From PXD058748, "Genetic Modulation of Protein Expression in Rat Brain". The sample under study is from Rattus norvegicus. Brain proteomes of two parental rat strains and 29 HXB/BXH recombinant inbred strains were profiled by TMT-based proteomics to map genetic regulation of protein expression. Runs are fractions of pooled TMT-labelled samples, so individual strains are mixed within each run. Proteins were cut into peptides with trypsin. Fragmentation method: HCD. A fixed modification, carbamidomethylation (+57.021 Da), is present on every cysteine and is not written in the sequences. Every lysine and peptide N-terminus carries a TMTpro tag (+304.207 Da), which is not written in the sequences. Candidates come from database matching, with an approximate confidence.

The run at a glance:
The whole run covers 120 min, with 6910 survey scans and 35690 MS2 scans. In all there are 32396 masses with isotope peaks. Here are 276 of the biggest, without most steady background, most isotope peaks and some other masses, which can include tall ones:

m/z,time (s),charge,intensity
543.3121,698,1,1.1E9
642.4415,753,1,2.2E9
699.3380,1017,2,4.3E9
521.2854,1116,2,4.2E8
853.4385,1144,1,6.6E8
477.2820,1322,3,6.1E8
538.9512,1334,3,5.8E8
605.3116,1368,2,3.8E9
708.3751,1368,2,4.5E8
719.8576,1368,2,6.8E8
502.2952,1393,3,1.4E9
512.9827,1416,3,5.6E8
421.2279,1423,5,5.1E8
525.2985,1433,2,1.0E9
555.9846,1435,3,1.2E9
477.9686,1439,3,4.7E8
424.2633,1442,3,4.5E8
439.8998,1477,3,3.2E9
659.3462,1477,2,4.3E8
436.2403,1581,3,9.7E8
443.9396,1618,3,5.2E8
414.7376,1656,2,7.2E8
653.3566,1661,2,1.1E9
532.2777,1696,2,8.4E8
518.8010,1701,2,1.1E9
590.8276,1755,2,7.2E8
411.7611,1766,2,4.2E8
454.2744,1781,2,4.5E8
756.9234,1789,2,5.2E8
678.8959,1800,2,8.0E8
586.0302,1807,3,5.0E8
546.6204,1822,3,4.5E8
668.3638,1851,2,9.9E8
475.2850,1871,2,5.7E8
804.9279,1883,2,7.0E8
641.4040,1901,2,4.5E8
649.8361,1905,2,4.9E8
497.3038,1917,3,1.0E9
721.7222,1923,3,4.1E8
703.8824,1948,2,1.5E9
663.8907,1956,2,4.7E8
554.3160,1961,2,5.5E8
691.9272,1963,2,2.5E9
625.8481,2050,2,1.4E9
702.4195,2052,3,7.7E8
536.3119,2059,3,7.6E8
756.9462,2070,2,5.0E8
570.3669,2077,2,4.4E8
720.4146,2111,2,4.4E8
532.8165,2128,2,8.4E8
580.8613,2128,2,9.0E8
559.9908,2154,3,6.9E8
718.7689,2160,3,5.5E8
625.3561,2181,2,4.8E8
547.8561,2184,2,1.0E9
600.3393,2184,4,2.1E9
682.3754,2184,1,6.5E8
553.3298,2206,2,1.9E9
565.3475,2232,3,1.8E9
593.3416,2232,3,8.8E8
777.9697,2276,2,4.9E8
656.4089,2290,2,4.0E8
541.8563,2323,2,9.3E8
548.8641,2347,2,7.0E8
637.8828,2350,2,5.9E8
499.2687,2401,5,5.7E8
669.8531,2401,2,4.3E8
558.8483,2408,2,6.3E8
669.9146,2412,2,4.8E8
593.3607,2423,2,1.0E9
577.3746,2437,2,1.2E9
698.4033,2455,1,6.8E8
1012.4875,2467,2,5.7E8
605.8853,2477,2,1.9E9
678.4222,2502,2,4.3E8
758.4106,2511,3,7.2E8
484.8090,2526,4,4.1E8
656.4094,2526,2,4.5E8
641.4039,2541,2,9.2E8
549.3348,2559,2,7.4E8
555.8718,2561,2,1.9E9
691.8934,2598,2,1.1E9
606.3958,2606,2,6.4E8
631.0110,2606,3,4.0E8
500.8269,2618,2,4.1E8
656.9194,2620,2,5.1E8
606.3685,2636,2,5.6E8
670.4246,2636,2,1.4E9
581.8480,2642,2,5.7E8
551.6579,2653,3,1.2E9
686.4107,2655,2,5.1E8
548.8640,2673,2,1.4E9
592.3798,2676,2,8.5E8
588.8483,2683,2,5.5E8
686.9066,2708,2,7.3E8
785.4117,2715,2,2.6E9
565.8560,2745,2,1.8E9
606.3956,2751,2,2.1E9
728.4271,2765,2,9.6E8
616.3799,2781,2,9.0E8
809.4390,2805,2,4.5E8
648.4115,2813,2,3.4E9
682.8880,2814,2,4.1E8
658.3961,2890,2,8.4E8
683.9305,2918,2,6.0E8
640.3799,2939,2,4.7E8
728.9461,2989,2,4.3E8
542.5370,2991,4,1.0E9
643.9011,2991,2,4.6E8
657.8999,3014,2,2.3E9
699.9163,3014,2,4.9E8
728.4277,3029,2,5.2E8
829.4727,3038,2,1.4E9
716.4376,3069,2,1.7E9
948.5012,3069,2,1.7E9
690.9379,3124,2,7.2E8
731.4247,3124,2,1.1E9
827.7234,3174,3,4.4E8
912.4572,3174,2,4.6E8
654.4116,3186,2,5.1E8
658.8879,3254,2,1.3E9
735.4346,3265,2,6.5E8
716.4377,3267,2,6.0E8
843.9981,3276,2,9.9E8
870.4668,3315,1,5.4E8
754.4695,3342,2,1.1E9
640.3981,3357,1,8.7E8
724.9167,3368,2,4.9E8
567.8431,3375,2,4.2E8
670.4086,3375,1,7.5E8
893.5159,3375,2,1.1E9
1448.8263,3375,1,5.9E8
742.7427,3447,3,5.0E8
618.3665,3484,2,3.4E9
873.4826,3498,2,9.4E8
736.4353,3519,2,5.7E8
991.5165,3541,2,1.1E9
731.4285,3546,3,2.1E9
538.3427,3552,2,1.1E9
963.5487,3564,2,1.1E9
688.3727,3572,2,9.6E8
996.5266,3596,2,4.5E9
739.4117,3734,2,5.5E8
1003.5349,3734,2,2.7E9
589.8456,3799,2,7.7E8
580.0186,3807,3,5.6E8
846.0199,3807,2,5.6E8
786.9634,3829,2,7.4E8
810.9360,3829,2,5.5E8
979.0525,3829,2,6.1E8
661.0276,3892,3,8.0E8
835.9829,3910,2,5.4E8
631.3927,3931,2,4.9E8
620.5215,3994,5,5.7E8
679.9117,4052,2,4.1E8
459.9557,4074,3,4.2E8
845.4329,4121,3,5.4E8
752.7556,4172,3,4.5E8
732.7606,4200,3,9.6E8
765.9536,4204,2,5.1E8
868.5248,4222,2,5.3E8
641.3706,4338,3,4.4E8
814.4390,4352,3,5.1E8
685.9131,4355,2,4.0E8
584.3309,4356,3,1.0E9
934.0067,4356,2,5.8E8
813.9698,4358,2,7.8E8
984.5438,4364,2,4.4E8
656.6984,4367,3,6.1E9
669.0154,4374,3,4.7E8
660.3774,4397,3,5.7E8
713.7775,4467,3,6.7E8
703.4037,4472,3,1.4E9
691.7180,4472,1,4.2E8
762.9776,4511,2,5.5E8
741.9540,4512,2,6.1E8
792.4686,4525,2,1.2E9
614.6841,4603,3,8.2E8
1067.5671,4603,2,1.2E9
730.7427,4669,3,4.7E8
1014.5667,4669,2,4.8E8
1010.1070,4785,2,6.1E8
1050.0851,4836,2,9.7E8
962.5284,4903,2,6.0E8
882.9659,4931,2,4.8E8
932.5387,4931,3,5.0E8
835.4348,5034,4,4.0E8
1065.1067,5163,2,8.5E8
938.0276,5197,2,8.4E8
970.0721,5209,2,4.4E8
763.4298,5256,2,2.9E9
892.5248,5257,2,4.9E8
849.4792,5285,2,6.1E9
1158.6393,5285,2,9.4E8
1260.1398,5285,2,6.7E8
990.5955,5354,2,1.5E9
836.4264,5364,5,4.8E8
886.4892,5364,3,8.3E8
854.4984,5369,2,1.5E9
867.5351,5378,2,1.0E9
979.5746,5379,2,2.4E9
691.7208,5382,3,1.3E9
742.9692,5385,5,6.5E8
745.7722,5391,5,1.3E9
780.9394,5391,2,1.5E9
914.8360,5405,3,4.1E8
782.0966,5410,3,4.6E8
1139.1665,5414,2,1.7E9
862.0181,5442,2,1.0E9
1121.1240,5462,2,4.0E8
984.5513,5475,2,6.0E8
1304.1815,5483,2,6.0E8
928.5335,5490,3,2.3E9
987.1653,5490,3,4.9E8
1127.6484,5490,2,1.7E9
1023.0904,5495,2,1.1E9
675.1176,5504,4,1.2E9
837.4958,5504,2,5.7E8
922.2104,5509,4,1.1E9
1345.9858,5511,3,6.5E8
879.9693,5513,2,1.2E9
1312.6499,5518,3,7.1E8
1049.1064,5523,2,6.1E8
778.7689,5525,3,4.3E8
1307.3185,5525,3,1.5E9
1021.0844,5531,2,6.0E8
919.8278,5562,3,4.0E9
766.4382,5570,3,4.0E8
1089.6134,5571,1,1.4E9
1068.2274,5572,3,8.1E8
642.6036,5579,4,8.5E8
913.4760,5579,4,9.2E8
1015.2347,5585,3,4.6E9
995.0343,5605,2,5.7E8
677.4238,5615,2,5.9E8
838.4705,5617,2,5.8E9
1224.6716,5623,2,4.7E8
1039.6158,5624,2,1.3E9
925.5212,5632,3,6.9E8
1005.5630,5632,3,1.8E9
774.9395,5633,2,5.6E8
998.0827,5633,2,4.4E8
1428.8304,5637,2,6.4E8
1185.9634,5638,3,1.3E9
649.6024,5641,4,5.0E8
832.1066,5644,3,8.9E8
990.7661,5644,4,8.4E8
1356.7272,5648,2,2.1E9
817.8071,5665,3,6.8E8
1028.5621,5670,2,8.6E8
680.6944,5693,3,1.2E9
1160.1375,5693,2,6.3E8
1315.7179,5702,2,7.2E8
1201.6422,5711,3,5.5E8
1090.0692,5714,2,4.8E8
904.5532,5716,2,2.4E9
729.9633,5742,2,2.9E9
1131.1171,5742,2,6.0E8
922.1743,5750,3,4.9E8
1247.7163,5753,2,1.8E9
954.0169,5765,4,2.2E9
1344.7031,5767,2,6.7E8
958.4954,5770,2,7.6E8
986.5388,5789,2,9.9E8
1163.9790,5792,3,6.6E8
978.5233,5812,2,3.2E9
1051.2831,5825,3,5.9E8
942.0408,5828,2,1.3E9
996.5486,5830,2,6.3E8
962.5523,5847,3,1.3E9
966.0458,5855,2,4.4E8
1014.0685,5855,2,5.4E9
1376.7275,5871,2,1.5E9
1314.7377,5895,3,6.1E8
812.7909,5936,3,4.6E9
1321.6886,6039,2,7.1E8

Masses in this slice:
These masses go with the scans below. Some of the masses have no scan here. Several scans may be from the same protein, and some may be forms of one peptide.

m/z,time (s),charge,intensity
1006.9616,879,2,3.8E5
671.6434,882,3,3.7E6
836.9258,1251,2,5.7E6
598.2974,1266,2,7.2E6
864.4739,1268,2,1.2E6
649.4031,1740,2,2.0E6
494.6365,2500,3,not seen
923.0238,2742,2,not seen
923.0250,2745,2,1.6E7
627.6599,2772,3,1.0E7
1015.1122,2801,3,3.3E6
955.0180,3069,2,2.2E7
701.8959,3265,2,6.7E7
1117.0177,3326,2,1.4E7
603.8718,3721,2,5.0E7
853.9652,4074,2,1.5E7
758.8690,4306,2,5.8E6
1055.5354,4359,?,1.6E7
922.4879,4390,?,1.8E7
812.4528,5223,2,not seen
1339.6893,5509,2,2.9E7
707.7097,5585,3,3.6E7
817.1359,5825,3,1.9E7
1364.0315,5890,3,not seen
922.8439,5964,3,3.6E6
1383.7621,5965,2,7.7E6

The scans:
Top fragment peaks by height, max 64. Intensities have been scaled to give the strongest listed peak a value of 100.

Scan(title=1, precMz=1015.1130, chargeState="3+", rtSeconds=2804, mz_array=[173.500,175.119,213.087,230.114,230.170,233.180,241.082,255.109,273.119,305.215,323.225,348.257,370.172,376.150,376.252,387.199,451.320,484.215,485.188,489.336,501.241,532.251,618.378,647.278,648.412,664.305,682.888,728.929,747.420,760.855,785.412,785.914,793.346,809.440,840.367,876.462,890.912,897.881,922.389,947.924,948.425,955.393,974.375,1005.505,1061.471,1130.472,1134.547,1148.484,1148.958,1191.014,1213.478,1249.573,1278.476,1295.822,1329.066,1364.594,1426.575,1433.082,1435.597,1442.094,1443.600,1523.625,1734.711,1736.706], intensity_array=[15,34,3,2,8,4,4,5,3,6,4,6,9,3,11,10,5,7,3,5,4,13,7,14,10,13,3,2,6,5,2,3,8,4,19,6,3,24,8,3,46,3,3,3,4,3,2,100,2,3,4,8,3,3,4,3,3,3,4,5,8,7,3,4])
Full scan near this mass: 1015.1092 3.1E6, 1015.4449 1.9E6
Interpreted peaks: 175.119 y1 | 387.199 y3 | 501.241 y4 | 664.305 y5 | 793.346 y6 | 922.389 y7 | 1148.484 y9 | 1426.575 y11 | 1523.625 y12 | 840.367 y13^2+ | 897.881 y14^2+ | 955.393 y15^2+ | 1148.958 y18^2+ | 1213.478 y19^2+ | 376.252 b1 | 489.336 b2 | 618.378 b3 | 747.420 b4 | 876.462 b5 | 1005.505 b6 | 1134.547 b7 | 1249.573 b8 | 1364.594 b9 | 760.855 b10^2+ | 890.912 b12^2+ | 948.425 b13^2+ | 1061.471 b15^2+ | 1329.066 b19^2+ | 273.119 y2-17 | 370.172 y3-17 | 484.215 y4-17 | 647.278 y5-17 | 1130.472 y9-18 | 348.257 a1 | 213.087 internal DP | 376.150 internal PYD | 485.188 internal PEEE | 532.251 internal DRPY | 305.215 whole tag
Peptide: ALEEEEEDDRPYDPEEEYNPDR, confident, 99%

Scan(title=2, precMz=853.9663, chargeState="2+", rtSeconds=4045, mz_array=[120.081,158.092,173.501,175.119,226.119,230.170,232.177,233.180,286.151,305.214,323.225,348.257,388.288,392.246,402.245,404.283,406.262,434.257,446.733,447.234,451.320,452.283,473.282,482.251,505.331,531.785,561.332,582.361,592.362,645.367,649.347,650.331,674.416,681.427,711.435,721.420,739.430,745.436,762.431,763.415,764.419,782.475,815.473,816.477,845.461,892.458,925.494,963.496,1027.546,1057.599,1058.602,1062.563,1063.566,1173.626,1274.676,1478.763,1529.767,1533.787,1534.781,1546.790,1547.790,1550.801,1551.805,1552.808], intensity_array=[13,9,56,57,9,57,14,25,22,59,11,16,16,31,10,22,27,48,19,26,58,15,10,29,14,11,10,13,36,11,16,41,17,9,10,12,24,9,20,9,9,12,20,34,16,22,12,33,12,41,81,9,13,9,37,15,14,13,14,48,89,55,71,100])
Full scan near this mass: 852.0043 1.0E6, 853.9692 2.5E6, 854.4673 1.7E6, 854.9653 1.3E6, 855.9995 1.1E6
Interpreted peaks: 175.119 y1 | 402.245 y3 | 473.282 y4 | 645.367 y6 | 815.473 y8 | 1057.599 y10 | 434.257 b1 | 650.331 b3 | 763.415 b4 | 892.458 b5 | 963.496 b6 | 1062.563 b7 | 158.092 y1-17 | 286.151 y2-17 | 406.262 a1 | 305.214 whole tag
Peptide: ETDLEAVATAVQR, confident, 99%

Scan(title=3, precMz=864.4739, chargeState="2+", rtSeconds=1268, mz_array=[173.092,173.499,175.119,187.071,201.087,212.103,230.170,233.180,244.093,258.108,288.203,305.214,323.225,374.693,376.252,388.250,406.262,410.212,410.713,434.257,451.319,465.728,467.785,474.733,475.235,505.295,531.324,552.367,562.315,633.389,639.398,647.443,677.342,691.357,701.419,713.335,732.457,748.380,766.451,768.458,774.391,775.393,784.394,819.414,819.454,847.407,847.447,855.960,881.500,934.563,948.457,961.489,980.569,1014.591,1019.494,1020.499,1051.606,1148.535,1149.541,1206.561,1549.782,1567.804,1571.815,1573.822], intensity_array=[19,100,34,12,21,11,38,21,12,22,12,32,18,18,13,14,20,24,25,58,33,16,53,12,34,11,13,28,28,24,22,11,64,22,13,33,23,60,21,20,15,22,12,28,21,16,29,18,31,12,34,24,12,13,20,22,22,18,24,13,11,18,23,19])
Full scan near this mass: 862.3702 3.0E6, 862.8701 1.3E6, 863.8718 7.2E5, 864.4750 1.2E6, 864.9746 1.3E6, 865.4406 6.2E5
Interpreted peaks: 451.319 y1 | 552.367 y2 | 639.398 y3 | 881.500 y5 | 980.569 y6 | 1051.606 y7 | 434.257 b1 | 562.315 b2 | 677.342 b3 | 748.380 b4 | 847.447 b5 | 961.489 b6 | 406.262 a1 | 819.454 a5 | 855.960 precursor-17^2+ | 305.214 whole tag
Peptide: EQDAVNQSTK, confident, 99%

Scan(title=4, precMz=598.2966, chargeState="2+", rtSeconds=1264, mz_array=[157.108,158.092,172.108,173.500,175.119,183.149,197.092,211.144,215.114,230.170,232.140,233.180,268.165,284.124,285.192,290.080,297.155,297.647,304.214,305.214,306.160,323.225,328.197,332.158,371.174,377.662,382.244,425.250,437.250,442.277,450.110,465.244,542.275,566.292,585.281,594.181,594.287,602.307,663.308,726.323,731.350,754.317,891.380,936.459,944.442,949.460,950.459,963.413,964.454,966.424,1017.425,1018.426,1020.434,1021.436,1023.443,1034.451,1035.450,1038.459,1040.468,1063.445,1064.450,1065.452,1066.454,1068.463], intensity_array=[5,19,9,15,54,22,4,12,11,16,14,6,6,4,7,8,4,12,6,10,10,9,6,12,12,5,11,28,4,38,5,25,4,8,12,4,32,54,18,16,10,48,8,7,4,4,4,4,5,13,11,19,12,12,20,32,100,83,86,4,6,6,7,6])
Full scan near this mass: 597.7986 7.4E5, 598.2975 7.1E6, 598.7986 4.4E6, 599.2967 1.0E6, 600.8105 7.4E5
Interpreted peaks: 175.119 y1 | 232.140 y2 | 442.277 y4 | 602.307 y5 | 731.350 y6 | 465.244 b1 | 594.287 b2 | 754.317 b3 | 964.454 b5 | 157.108 y1-18 | 158.092 y1-17 | 215.114 y2-17 | 328.197 y3-17 | 425.250 y4-17 | 585.281 y5-17 | 437.250 a1 | 566.292 a2 | 726.323 a3 | 936.459 a5 | 268.165 internal PLG | 371.174 internal CPL | 305.214 whole tag
Peptide: CECPLGR, confident, 98%

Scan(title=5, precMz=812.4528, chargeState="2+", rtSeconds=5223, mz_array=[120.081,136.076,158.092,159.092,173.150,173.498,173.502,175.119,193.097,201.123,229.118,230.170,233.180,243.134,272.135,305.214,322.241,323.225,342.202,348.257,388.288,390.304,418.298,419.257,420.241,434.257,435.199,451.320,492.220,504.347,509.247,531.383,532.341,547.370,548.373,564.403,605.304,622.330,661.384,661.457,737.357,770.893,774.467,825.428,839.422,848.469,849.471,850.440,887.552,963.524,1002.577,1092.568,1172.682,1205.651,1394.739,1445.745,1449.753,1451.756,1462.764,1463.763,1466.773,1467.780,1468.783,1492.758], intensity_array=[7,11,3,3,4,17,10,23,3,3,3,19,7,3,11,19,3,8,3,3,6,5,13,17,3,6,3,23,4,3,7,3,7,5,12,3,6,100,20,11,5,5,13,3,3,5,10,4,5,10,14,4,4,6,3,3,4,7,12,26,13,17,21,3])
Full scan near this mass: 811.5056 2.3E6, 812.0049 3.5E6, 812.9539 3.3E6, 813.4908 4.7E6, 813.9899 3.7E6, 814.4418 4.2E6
Interpreted peaks: 175.119 y1 | 509.247 y4 | 622.330 y5 | 737.357 y6 | 850.440 y7 | 963.524 y8 | 1092.568 y9 | 1205.651 y10 | 419.257 b1 | 532.341 b2 | 661.384 b3 | 774.467 b4 | 887.552 b5 | 1002.577 b6 | 1172.682 b8 | 158.092 y1-17 | 272.135 y2-17 | 435.199 y3-17 | 492.220 y4-17 | 605.304 y5-17 | 504.347 a2 | 201.123 internal LD-28 | 229.118 internal LD | 243.134 internal LE | 342.202 internal LLD | 136.076 immonium Y | 305.214 whole tag
Peptide: NLELLDLGYNR, confident, 99%

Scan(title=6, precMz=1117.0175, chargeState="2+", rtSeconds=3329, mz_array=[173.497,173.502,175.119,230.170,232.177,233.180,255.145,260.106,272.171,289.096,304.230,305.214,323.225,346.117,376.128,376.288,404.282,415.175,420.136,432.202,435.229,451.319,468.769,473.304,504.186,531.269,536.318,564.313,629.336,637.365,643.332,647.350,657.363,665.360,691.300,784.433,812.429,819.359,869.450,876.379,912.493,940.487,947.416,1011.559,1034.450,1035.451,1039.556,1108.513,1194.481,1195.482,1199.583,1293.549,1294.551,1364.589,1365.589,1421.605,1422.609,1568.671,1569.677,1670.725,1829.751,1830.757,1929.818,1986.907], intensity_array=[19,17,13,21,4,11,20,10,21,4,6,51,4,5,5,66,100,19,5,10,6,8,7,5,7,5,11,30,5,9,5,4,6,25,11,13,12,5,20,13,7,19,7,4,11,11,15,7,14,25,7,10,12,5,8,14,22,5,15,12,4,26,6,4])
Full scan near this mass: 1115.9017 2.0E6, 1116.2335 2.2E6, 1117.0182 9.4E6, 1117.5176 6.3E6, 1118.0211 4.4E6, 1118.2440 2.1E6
Interpreted peaks: 175.119 y1 | 272.171 y2 | 432.202 y3 | 531.269 y4 | 691.300 y5 | 819.359 y6 | 876.379 y7 | 947.416 y8 | 1034.450 y9 | 1194.481 y10 | 1293.549 y11 | 1364.589 y12 | 1421.605 y13 | 1568.671 y14 | 1829.751 y16 | 404.282 b1 | 564.313 b2 | 665.360 b3 | 812.429 b4 | 869.450 b5 | 940.487 b6 | 1039.556 b7 | 1199.583 b8 | 255.145 y2-17 | 415.175 y3-17 | 647.350 b3-18 | 376.288 a1 | 536.318 a2 | 637.365 a3 | 784.433 a4 | 912.493 a6 | 1011.559 a7 | 1108.513 precursor-17^2+ | 260.106 internal VC | 289.096 internal QC | 346.117 internal GQC | 376.128 internal CSAG | 420.136 internal CVC | 305.214 whole tag | 1035.451 y9 13C | 1294.551 y11 13C | 1365.589 y12 13C | 1422.609 y13 13C
Peptide: VCTFGAVCSAGQCVCPR, confident, 99%

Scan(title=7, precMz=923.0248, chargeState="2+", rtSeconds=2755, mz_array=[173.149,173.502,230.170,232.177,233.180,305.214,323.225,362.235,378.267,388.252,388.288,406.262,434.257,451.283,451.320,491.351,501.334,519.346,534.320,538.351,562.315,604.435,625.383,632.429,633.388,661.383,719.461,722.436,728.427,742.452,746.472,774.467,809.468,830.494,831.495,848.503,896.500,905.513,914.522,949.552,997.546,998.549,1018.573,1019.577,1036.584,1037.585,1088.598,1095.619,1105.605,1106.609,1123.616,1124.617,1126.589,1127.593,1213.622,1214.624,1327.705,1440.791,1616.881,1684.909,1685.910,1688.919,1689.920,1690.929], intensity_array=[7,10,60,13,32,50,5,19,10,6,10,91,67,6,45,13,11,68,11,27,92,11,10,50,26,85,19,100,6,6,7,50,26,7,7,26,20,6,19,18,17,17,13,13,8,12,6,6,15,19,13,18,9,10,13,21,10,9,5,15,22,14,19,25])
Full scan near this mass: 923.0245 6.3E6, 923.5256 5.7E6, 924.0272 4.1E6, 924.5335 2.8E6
Interpreted peaks: 451.320 y1 | 538.351 y2 | 625.383 y3 | 722.436 y4 | 809.468 y5 | 896.500 y6 | 997.546 y7 | 1126.589 y8 | 1213.622 y9 | 406.262 b1 | 519.346 b2 | 632.429 b3 | 719.461 b4 | 848.503 b5 | 949.552 b6 | 1036.584 b7 | 1123.616 b8 | 501.334 b2-18 | 830.494 b5-18 | 1018.573 b7-18 | 1105.605 b8-18 | 378.267 a1 | 491.351 a2 | 604.435 a3 | 1095.619 a8 | 305.214 whole tag | 831.495 b5-18 13C | 998.549 y7 13C | 1019.577 b7-18 13C | 1106.609 b8-18 13C | 1124.617 b8 13C | 1127.593 y8 13C
Peptide: TLLSETSSPSSK, confident, 99%

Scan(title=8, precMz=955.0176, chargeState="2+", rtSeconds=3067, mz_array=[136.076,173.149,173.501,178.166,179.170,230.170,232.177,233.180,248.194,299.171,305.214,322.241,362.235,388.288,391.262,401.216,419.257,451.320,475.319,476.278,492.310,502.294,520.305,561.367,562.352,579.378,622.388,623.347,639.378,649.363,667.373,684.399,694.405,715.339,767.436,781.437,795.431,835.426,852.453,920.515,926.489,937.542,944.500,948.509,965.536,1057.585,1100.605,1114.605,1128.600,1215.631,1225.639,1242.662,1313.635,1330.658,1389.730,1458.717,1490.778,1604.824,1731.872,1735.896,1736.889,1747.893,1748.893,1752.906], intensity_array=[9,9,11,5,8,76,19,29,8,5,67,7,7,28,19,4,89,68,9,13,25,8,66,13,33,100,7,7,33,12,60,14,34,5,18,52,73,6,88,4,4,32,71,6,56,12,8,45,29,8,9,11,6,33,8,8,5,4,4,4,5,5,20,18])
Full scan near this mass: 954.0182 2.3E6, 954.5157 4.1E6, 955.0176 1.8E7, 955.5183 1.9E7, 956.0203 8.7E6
Interpreted peaks: 451.320 y1 | 579.378 y2 | 694.405 y3 | 781.437 y4 | 944.500 y5 | 1057.585 y6 | 1114.605 y7 | 1242.662 y8 | 1389.730 y9 | 1490.778 y10 | 419.257 b1 | 520.305 b2 | 667.373 b3 | 795.431 b4 | 852.453 b5 | 965.536 b6 | 1128.600 b7 | 1215.631 b8 | 1330.658 b9 | 1458.717 b10 | 561.367 y2-18 | 562.352 y2-17 | 926.489 y5-18 | 1225.639 y8-17 | 502.294 b2-18 | 649.363 b3-18 | 835.426 b5-17 | 948.509 b6-17 | 1313.635 b9-17 | 391.262 a1 | 492.310 a2 | 639.378 a3 | 767.436 a4 | 937.542 a6 | 1100.605 a7 | 299.171 internal QGI | 136.076 immonium Y | 305.214 whole tag
Peptide: NTFQGIYSDQK, confident, 99%

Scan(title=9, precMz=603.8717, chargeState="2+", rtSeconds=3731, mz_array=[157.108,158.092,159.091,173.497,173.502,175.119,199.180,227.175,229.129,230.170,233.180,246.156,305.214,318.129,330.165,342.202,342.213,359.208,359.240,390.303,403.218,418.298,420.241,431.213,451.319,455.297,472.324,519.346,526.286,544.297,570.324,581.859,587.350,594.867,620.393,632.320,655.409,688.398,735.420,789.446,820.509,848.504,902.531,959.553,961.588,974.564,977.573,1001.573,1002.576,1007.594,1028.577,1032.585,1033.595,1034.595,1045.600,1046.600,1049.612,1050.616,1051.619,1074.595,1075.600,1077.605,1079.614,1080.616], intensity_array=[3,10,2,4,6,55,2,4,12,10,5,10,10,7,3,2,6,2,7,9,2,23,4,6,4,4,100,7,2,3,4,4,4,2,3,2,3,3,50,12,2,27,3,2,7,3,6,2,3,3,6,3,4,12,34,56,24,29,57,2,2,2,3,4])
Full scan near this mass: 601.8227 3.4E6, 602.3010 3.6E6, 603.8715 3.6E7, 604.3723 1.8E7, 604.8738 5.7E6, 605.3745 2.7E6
Interpreted peaks: 175.119 y1 | 246.156 y2 | 359.240 y3 | 472.324 y4 | 587.350 y5 | 688.398 y6 | 789.446 y7 | 418.298 b1 | 519.346 b2 | 620.393 b3 | 735.420 b4 | 848.504 b5 | 961.588 b6 | 157.108 y1-18 | 158.092 y1-17 | 229.129 y2-17 | 342.213 y3-17 | 455.297 y4-17 | 570.324 y5-17 | 390.303 a1 | 820.509 a5 | 594.867 precursor-18^2+ | 199.180 internal LL-28 | 227.175 internal LL | 318.129 internal TTD | 330.165 internal TDL | 342.202 internal DLL | 431.213 internal TTDL | 305.214 whole tag
Peptide: ITTDLLAR, tentative, 55%; TITDLLAR, doubtful, 20%; none of these, doubtful, 25%

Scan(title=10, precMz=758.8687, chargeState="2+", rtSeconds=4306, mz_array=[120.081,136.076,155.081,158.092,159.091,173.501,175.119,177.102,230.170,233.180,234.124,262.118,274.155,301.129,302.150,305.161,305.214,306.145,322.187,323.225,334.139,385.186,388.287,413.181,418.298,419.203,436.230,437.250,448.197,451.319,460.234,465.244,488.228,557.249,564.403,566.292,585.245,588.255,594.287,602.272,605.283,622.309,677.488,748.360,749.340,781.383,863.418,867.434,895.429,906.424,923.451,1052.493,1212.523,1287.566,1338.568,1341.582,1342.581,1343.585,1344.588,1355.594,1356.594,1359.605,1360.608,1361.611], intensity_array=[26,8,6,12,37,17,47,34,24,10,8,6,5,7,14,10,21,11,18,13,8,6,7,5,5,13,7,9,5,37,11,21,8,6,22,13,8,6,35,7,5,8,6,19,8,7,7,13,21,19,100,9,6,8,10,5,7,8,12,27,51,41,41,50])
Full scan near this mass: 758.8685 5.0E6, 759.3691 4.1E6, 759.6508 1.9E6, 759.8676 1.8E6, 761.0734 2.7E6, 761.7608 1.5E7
Interpreted peaks: 175.119 y1 | 322.187 y2 | 436.230 y3 | 622.309 y4 | 923.451 y7 | 1052.493 y8 | 465.244 b1 | 594.287 b2 | 748.360 b4 | 895.429 b5 | 158.092 y1-17 | 305.161 y2-17 | 419.203 y3-17 | 605.283 y4-17 | 906.424 y7-17 | 437.250 a1 | 566.292 a2 | 867.434 a5 | 155.081 internal PG | 234.124 internal NF-28 | 262.118 internal NF | 301.129 internal WN | 302.150 internal PGF | 448.197 internal FWN | 488.228 internal PGFW | 602.272 internal PGFWN | 749.340 internal PGFWNF | 120.081 immonium F | 159.091 immonium W | 305.214 whole tag
Peptide: CEPGFWNFR, confident, 99%

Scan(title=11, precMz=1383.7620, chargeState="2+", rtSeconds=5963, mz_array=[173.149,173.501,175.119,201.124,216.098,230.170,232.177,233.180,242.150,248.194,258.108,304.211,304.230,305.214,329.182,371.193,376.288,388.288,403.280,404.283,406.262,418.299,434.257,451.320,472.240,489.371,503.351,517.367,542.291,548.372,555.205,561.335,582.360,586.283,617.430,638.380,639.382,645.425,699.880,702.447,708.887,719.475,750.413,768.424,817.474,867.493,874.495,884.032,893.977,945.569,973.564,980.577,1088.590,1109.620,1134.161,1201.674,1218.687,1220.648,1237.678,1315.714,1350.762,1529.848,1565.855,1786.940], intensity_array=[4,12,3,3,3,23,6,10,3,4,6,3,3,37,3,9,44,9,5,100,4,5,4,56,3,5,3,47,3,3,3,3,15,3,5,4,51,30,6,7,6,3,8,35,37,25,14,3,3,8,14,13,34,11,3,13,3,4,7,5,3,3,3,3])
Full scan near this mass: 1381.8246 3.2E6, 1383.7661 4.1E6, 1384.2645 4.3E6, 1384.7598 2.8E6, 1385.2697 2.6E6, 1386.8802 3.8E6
Interpreted peaks: 451.320 y1 | 582.360 y2 | 639.382 y3 | 768.424 y4 | 867.493 y5 | 980.577 y6 | 1109.620 y7 | 1237.678 y8 | 1350.762 y9 | 1565.855 y11 | 404.283 b1 | 517.367 b2 | 645.425 b3 | 702.447 b4 | 817.474 b5 | 874.495 b6 | 973.564 b7 | 1088.590 b8 | 1201.674 b9 | 1315.714 b10 | 1529.848 b12 | 1786.940 b14 | 750.413 y4-18 | 1220.648 y8-17 | 376.288 a1 | 489.371 a2 | 617.430 a3 | 945.569 a7 | 216.098 internal NT | 242.150 internal IQ | 258.108 internal QE | 329.182 internal INT | 371.193 internal LQE | 472.240 internal TLQE | 305.214 whole tag
Peptide: VIQGDGVDINTLQEIVEGMK, confident, 99%

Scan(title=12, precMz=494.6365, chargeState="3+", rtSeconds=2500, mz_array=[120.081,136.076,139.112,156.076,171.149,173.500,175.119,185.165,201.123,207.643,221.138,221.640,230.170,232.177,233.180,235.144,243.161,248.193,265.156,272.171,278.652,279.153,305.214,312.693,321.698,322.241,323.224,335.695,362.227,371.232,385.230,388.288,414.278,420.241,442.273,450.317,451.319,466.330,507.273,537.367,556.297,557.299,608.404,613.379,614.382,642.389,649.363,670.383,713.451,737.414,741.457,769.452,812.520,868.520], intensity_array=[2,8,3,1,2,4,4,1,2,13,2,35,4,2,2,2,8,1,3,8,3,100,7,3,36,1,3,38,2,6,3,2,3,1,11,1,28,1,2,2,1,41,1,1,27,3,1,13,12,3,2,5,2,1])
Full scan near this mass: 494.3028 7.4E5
Interpreted peaks: 451.319 y1 | 614.382 y2 | 713.451 y3 | 812.520 y4 | 442.273 b1 | 221.640 b1^2+ | 557.299 b2 | 279.153 b2^2+ | 670.383 b3 | 335.695 b3^2+ | 769.452 b4 | 385.230 b4^2+ | 868.520 b5 | 414.278 a1 | 642.389 a3 | 741.457 a4 | 136.076 immonium Y | 305.214 whole tag
Peptide: HDLVVYK, confident, 99%

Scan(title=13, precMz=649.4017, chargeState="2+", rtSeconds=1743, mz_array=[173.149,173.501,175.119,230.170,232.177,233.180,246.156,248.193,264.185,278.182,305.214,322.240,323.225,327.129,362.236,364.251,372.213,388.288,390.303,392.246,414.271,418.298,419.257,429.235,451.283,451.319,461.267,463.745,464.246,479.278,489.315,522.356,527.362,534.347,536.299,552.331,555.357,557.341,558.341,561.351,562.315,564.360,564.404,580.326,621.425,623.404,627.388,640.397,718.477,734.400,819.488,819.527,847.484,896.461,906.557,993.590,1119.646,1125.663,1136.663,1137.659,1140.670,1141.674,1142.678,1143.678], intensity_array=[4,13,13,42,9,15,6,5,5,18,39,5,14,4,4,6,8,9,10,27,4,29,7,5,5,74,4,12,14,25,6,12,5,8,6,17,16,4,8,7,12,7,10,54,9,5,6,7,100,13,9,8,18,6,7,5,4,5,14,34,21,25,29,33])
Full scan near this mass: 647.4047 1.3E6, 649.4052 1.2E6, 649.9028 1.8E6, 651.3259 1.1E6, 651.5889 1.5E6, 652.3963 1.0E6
Interpreted peaks: 451.319 y1 | 564.404 y2 | 621.425 y3 | 718.477 y4 | 819.527 y5 | 906.557 y6 | 392.246 b1 | 479.278 b2 | 580.326 b3 | 734.400 b5 | 847.484 b6 | 461.267 b2-18 | 562.315 b3-18 | 364.251 a1 | 451.283 a2 | 552.331 a3 | 819.488 a6 | 640.397 precursor-18^2+ | 305.214 whole tag
Peptide: SSTPGLK, confident, 99%

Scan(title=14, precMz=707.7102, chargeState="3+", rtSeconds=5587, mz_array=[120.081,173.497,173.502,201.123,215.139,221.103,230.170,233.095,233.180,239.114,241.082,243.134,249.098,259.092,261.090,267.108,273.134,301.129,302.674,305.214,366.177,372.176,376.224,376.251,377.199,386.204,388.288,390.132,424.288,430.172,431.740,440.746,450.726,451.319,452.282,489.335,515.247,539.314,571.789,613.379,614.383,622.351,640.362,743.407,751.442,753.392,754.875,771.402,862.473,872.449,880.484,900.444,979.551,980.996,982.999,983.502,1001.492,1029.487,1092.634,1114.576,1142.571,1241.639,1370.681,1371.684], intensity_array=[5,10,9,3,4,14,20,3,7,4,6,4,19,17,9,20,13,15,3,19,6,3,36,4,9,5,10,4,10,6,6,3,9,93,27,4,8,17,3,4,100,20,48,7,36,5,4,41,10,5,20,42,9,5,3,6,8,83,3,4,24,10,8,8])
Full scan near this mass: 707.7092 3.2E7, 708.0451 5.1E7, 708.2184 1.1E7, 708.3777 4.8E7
Interpreted peaks: 451.319 y1 | 614.383 y2 | 751.442 y3 | 376.224 y3^2+ | 880.484 y4 | 440.746 y4^2+ | 979.551 y5 | 1092.634 y6 | 452.282 b1 | 539.314 b2 | 640.362 b3 | 771.402 b4 | 900.444 b5 | 1029.487 b6 | 1142.571 b7 | 1241.639 b8 | 1370.681 b9 | 862.473 y4-18 | 431.740 y4-18^2+ | 622.351 b3-18 | 753.392 b4-18 | 424.288 a1 | 743.407 a4 | 872.449 a5 | 1001.492 a6 | 1114.576 a7 | 215.139 internal EL-28 | 233.095 internal TM | 239.114 internal EH-28 | 241.082 internal EE-18 | 243.134 internal EL | 249.098 internal EH-18 | 259.092 internal EE | 261.090 internal ME | 267.108 internal EH | 273.134 internal HY-28 | 301.129 internal HY | 366.177 internal VEH | 372.176 internal EEL | 390.132 internal MEE | 430.172 internal EHY | 120.081 immonium F | 305.214 whole tag | 1371.684 b9 13C
Peptide: FSTMEELVEHYK, confident, 99%

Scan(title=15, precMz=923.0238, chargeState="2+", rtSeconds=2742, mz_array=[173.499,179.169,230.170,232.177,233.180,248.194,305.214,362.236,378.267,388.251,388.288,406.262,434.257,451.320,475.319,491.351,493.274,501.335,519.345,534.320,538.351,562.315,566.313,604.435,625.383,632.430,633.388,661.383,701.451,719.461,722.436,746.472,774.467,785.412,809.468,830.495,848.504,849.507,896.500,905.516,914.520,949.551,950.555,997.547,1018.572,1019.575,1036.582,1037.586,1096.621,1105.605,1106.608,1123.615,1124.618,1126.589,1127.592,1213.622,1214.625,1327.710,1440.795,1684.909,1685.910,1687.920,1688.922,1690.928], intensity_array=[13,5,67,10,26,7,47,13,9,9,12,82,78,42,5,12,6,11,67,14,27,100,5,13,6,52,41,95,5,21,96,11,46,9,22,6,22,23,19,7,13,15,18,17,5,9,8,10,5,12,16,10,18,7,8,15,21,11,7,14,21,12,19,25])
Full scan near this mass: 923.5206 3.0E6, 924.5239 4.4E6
The same precursor as scan 7 and at about the same time. The peaks in common include scan 7's y2, y3, y4, y5, y6, y7, y8 and y9.
Interpreted peaks: 451.320 y1 | 538.351 y2 | 625.383 y3 | 722.436 y4 | 809.468 y5 | 896.500 y6 | 997.547 y7 | 1126.589 y8 | 1213.622 y9 | 406.262 b1 | 519.345 b2 | 632.430 b3 | 719.461 b4 | 848.504 b5 | 949.551 b6 | 1036.582 b7 | 1123.615 b8 | 501.335 b2-18 | 701.451 b4-18 | 830.495 b5-18 | 1018.572 b7-18 | 1105.605 b8-18 | 378.267 a1 | 491.351 a2 | 604.435 a3 | 914.520 precursor-17^2+ | 305.214 whole tag | 849.507 b5 13C | 950.555 b6 13C | 1037.586 b7 13C | 1106.608 b8-18 13C | 1127.592 y8 13C | 1214.625 y9 13C
Peptide: TLLSETSSPSSK, confident, 99%

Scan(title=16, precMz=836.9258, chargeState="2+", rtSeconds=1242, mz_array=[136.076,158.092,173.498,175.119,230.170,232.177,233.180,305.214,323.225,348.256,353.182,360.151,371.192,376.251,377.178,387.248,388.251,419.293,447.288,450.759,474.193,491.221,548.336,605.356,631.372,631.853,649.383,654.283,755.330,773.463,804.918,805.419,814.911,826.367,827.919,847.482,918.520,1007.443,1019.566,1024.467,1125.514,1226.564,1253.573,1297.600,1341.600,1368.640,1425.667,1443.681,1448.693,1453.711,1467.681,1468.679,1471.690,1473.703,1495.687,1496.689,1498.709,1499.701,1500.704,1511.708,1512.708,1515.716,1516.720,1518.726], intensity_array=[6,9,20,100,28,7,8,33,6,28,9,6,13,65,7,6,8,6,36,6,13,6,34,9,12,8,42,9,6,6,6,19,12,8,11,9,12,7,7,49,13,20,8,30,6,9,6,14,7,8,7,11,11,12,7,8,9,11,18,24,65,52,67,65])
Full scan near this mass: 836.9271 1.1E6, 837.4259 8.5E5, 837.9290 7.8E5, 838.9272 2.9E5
Interpreted peaks: 175.119 y1 | 377.178 y3 | 491.221 y4 | 654.283 y5 | 755.330 y6 | 826.367 y7 | 1024.467 y9 | 1125.514 y10 | 1226.564 y11 | 1297.600 y12 | 376.251 b1 | 447.288 b2 | 548.336 b3 | 649.383 b4 | 847.482 b6 | 918.520 b7 | 1019.566 b8 | 158.092 y1-17 | 360.151 y3-17 | 474.193 y4-17 | 1007.443 y9-17 | 631.372 b4-18 | 348.256 a1 | 419.293 a2 | 827.919 precursor-18^2+ | 371.192 internal ATTP | 136.076 immonium Y | 305.214 whole tag
Peptide: AATTPTATYNSDR, confident, 99%

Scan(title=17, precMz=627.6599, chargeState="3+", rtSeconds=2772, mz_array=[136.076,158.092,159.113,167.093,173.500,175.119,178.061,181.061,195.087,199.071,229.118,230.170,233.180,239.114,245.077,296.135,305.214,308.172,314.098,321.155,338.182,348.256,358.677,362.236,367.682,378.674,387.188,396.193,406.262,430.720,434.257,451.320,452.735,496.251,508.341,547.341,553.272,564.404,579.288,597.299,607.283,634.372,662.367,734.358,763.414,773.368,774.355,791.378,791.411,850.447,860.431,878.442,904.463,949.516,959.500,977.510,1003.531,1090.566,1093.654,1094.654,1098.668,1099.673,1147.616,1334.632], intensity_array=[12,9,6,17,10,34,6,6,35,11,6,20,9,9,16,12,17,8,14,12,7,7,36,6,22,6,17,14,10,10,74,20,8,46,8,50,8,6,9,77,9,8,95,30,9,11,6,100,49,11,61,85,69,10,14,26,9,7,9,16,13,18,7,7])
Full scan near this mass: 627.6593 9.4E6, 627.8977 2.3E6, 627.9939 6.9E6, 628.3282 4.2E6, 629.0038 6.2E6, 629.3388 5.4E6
Interpreted peaks: 175.119 y1 | 338.182 y2 | 496.251 y4 | 597.299 y5 | 734.358 y6 | 367.682 y6^2+ | 791.378 y7 | 396.193 y7^2+ | 904.463 y8 | 452.735 y8^2+ | 1003.531 y9 | 1090.566 y10 | 1334.632 y12 | 434.257 b1 | 547.341 b2 | 662.367 b3 | 791.411 b4 | 878.442 b5 | 977.510 b6 | 1147.616 b8 | 158.092 y1-17 | 321.155 y2-17 | 579.288 y5-18 | 358.677 y6-18^2+ | 773.368 y7-18 | 774.355 y7-17 | 387.188 y7-18^2+ | 860.431 b5-18 | 959.500 b6-18 | 406.262 a1 | 634.372 a3 | 763.414 a4 | 850.447 a5 | 949.516 a6 | 167.093 internal GH-28 | 195.087 internal GH | 229.118 internal ID | 239.114 internal HT | 245.077 internal DE | 296.135 internal GHT | 308.172 internal LGH | 136.076 immonium Y | 305.214 whole tag
Peptide: EIDESVLGHTGTYR, confident, 99%

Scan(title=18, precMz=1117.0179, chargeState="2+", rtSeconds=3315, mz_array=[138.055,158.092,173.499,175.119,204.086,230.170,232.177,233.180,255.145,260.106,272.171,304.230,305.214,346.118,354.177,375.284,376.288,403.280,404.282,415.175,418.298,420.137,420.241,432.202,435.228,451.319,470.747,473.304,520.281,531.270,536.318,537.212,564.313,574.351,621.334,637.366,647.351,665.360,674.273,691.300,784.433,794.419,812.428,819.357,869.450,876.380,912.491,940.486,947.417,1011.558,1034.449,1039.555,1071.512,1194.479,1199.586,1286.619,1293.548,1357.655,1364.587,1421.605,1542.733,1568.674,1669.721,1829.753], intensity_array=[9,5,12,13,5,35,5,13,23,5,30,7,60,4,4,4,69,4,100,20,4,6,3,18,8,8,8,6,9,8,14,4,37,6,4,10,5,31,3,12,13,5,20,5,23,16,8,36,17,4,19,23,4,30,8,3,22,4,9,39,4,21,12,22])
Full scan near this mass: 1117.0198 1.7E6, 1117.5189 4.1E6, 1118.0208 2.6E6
The same precursor as scan 6 and at about the same time. Shared peaks include scan 6's y8, y9, y10, y11, y12, y13, y14 and y16.
Interpreted peaks: 175.119 y1 | 272.171 y2 | 432.202 y3 | 531.270 y4 | 691.300 y5 | 819.357 y6 | 876.380 y7 | 947.417 y8 | 1034.449 y9 | 1194.479 y10 | 1293.548 y11 | 1364.587 y12 | 1421.605 y13 | 1568.674 y14 | 1669.721 y15 | 1829.753 y16 | 404.282 b1 | 564.313 b2 | 665.360 b3 | 812.428 b4 | 869.450 b5 | 940.486 b6 | 1039.555 b7 | 1199.586 b8 | 1286.619 b9 | 1357.655 b10 | 1542.733 b12 | 158.092 y1-17 | 255.145 y2-17 | 415.175 y3-17 | 674.273 y5-17 | 647.351 b3-18 | 794.419 b4-18 | 376.288 a1 | 536.318 a2 | 637.366 a3 | 784.433 a4 | 912.491 a6 | 1011.558 a7 | 260.106 internal VC | 346.118 internal GQC | 420.137 internal CVC | 305.214 whole tag
Peptide: VCTFGAVCSAGQCVCPR, confident, 99%

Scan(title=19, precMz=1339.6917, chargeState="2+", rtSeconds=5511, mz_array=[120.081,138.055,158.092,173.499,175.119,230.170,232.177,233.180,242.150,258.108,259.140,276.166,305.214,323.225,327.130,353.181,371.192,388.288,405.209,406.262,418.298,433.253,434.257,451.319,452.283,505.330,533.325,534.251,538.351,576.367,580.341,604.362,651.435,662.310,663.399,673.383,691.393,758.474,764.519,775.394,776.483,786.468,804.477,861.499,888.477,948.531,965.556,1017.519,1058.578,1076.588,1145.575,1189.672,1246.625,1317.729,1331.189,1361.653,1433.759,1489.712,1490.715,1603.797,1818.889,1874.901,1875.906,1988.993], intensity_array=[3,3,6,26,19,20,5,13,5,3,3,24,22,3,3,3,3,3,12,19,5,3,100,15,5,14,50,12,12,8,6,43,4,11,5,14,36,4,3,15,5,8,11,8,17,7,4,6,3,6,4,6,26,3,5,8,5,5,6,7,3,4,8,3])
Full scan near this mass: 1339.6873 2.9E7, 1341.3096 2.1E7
Interpreted peaks: 175.119 y1 | 276.166 y2 | 405.209 y3 | 534.251 y4 | 662.310 y5 | 775.394 y6 | 888.477 y7 | 1017.519 y8 | 1145.575 y9 | 1246.625 y10 | 1361.653 y11 | 1489.712 y12 | 1874.901 y16 | 434.257 b1 | 533.325 b2 | 604.362 b3 | 691.393 b4 | 804.477 b5 | 861.499 b6 | 948.531 b7 | 1076.588 b8 | 1189.672 b9 | 1317.729 b10 | 158.092 y1-17 | 259.140 y2-17 | 673.383 b4-18 | 786.468 b5-18 | 1058.578 b8-18 | 406.262 a1 | 505.330 a2 | 576.367 a3 | 663.399 a4 | 776.483 a5 | 1331.189 precursor-17^2+ | 242.150 internal QL | 258.108 internal QE | 353.181 internal QEL-18 | 371.192 internal QEL | 305.214 whole tag | 1490.715 y12 13C | 1875.906 y16 13C
Peptide: EVASLGSQLQDTQELLQEETR, confident, 99%

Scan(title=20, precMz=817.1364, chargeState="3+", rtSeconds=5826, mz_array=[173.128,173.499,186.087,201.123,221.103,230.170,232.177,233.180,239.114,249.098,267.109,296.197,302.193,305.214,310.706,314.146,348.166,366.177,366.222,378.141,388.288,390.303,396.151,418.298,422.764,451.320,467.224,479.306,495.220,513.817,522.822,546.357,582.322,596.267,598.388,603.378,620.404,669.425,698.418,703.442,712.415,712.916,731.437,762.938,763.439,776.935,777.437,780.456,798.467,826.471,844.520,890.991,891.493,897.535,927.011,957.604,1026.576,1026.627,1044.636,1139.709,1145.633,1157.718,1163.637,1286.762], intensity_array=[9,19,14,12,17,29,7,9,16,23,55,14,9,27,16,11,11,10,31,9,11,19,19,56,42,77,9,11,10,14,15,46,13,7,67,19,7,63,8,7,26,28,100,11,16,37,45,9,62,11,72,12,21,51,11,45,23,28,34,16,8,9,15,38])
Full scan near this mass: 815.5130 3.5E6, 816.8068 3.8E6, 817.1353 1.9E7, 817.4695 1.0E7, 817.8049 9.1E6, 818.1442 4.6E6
Interpreted peaks: 451.320 y1 | 598.388 y2 | 669.425 y3 | 798.467 y4 | 897.535 y5 | 1026.576 y6 | 1163.637 y7 | 582.322 y7^2+ | 418.298 b1 | 546.357 b2 | 603.378 b3 | 731.437 b4 | 844.520 b5 | 957.604 b6 | 1044.636 b7 | 1157.718 b8 | 1286.762 b9 | 712.415 b10^2+ | 776.935 b11^2+ | 826.471 b12^2+ | 890.991 b13^2+ | 780.456 y4-18 | 1145.633 y7-18 | 1026.627 b7-18 | 1139.709 b8-18 | 390.303 a1 | 703.442 a4 | 173.128 internal LS-28 | 186.087 internal QG | 201.123 internal LS | 239.114 internal EH-28 | 249.098 internal EH-18 | 267.109 internal EH | 314.146 internal QGQ | 348.166 internal HEV-18 | 366.177 internal HEV | 378.141 internal EHE-18 | 396.151 internal EHE | 467.224 internal SIEH | 495.220 internal EHEV | 305.214 whole tag | 712.916 b10^2+ 13C | 777.437 b11^2+ 13C | 891.493 b13^2+ 13C
Peptide: LQGQLLSIEHEVEAFK, confident, 99%

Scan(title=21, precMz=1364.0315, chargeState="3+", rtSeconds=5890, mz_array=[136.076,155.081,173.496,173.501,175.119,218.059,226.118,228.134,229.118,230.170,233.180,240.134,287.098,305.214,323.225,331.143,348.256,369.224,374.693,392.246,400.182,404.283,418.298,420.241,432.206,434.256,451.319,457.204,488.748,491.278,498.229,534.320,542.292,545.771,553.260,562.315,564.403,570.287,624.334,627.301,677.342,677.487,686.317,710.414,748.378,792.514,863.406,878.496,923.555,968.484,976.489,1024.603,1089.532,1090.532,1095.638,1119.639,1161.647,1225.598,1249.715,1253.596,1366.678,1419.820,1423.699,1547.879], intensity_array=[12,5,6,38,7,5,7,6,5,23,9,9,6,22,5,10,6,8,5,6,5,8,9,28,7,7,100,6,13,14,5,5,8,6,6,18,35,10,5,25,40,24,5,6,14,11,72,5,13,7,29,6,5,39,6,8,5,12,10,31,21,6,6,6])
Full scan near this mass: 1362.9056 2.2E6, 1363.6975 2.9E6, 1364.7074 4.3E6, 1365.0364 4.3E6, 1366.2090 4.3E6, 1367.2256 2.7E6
Interpreted peaks: 451.319 y1 | 564.403 y2 | 677.487 y3 | 792.514 y4 | 923.555 y5 | 1024.603 y6 | 1095.638 y7 | 420.241 b1 | 491.278 b2 | 562.315 b3 | 677.342 b4 | 748.378 b5 | 863.406 b6 | 976.489 b7 | 1090.532 b8 | 1253.596 b9 | 1366.678 b10 | 1423.699 b11 | 1249.715 y9-64 | 1419.820 y11-64 | 1547.879 y13-64 | 392.246 a1 | 534.320 a3 | 1225.598 a9 | 218.059 internal GC | 228.134 internal IN | 229.118 internal DI | 287.098 internal DGN | 331.143 internal IGC | 400.182 internal LDGN | 136.076 immonium Y | 305.214 whole tag
Peptide: DAADADINYIGLDGNIGCLVNGAGLAM(+15.99)ATMDIIK, confident, 99%

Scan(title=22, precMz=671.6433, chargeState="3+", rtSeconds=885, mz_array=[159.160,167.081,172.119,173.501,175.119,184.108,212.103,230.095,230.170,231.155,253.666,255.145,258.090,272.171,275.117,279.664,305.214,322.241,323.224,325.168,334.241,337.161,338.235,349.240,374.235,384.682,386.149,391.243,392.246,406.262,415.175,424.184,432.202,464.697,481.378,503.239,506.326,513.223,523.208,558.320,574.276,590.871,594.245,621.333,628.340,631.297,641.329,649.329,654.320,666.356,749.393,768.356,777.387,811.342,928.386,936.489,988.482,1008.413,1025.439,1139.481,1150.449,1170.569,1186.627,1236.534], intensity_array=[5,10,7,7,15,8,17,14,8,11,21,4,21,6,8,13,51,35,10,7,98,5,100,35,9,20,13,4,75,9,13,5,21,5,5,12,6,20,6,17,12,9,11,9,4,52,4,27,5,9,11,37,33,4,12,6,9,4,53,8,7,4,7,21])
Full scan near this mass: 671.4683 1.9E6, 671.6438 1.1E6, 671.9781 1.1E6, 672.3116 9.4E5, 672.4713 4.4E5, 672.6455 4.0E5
Interpreted peaks: 175.119 y1 | 432.202 y3 | 503.239 y4 | 574.276 y5 | 631.297 y6 | 768.356 y7 | 384.682 y7^2+ | 928.386 y8 | 464.697 y8^2+ | 1025.439 y9 | 513.223 y9^2+ | 1139.481 y10 | 1236.534 y11 | 811.342 y14^2+ | 392.246 b1 | 649.329 b3 | 777.387 b4 | 988.482 b6 | 415.175 y3-17 | 1008.413 y9-17 | 621.333 a3 | 749.393 a4 | 184.108 internal PN-28 | 212.103 internal PN | 230.095 internal PC-28 | 258.090 internal PC | 337.161 internal HGAA | 386.149 internal PCQ | 523.208 internal PCHGA | 594.245 internal PCHGAA | 305.214 whole tag
Peptide: SPCQPNPCHGAAPCR, confident, 98%

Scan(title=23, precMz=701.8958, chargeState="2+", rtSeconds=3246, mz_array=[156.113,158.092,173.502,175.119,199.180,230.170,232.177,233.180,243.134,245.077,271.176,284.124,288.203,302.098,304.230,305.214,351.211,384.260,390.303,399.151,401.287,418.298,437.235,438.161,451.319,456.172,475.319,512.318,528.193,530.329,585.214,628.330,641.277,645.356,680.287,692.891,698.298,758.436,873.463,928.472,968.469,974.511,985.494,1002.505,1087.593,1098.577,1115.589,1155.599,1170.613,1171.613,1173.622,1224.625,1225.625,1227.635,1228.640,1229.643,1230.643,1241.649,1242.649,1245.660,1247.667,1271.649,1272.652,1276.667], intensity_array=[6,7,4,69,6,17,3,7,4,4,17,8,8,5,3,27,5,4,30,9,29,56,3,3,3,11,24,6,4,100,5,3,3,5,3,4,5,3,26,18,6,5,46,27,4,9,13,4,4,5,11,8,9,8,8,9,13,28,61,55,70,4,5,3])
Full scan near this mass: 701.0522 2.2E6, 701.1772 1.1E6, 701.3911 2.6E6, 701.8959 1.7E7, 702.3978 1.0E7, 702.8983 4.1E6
Interpreted peaks: 175.119 y1 | 288.203 y2 | 401.287 y3 | 530.329 y4 | 645.356 y5 | 928.472 y8 | 985.494 y9 | 418.298 b1 | 475.319 b2 | 758.436 b5 | 873.463 b6 | 1002.505 b7 | 1115.589 b8 | 158.092 y1-17 | 271.176 y2-17 | 384.260 y3-17 | 512.318 y4-18 | 628.330 y5-17 | 968.469 y9-17 | 390.303 a1 | 974.511 a7 | 1087.593 a8 | 692.891 precursor-18^2+ | 243.134 internal EL | 245.077 internal DE | 284.124 internal GPE | 302.098 internal EGD | 399.151 internal PEGD | 528.193 internal PEGDE | 641.277 internal PEGDEL | 305.214 whole tag
Peptide: LGPEGDELIR, confident, 99%

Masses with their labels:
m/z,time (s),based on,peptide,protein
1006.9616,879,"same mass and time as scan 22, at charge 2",SPCQPNPCHGAAPCR,Agrn
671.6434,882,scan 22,SPCQPNPCHGAAPCR,Agrn
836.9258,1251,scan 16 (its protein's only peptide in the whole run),AATTPTATYNSDR,Cacng2 (rests on one peptide)
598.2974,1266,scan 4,CECPLGR,Agrn
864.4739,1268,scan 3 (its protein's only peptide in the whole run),EQDAVNQSTK,Eef2k (rests on one peptide)
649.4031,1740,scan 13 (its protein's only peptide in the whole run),SSTPGLK,Tle3 (rests on one peptide)
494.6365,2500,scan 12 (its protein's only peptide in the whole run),HDLVVYK,Dock5 (rests on one peptide)
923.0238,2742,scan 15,TLLSETSSPSSK,Usp24
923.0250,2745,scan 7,TLLSETSSPSSK,Usp24
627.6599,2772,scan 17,EIDESVLGHTGTYR,Timm44
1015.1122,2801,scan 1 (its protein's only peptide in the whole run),ALEEEEEDDRPYDPEEEYNPDR,Dido1 (rests on one peptide)
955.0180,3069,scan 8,NTFQGIYSDQK,Usp24
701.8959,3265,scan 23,LGPEGDELIR,Slc1a4
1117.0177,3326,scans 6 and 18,VCTFGAVCSAGQCVCPR,Agrn
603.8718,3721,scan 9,ITTDLLAR (uncertain),-
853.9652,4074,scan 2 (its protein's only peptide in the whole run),ETDLEAVATAVQR,Exoc3 (rests on one peptide)
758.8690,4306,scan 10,CEPGFWNFR,Agrn
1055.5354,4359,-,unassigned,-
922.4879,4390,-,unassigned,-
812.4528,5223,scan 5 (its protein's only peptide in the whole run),NLELLDLGYNR,Lrrtm3 (rests on one peptide)
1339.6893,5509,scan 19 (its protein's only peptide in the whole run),EVASLGSQLQDTQELLQEETR,Myh11 (rests on one peptide)
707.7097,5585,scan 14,FSTMEELVEHYK,a variant or close relative of Nck2
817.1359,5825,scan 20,LQGQLLSIEHEVEAFK,Dnm3
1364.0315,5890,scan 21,DAADADINYIGLDGNIGCLVNGAGLAM(+15.99)ATMDIIK,Sucla2
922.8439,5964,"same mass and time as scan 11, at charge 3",VIQGDGVDINTLQEIVEGMK,Nampt
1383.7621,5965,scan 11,VIQGDGVDINTLQEIVEGMK,Nampt

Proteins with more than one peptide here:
- Scans 4, 6, 10, 18 and 22: 4 peptides of Agrin (Agrn, P25304). These scans cover residues 501-517, 721-729, 1481-1495 and 1504-1510 of its 1959 residues.
- Scans 7, 8 and 15: 2 peptides of ubiquitinyl hydrolase 1 (Usp24, A0A8I6A2B7). These scans cover residues 1146-1157 and 1817-1827 of its 2637 residues.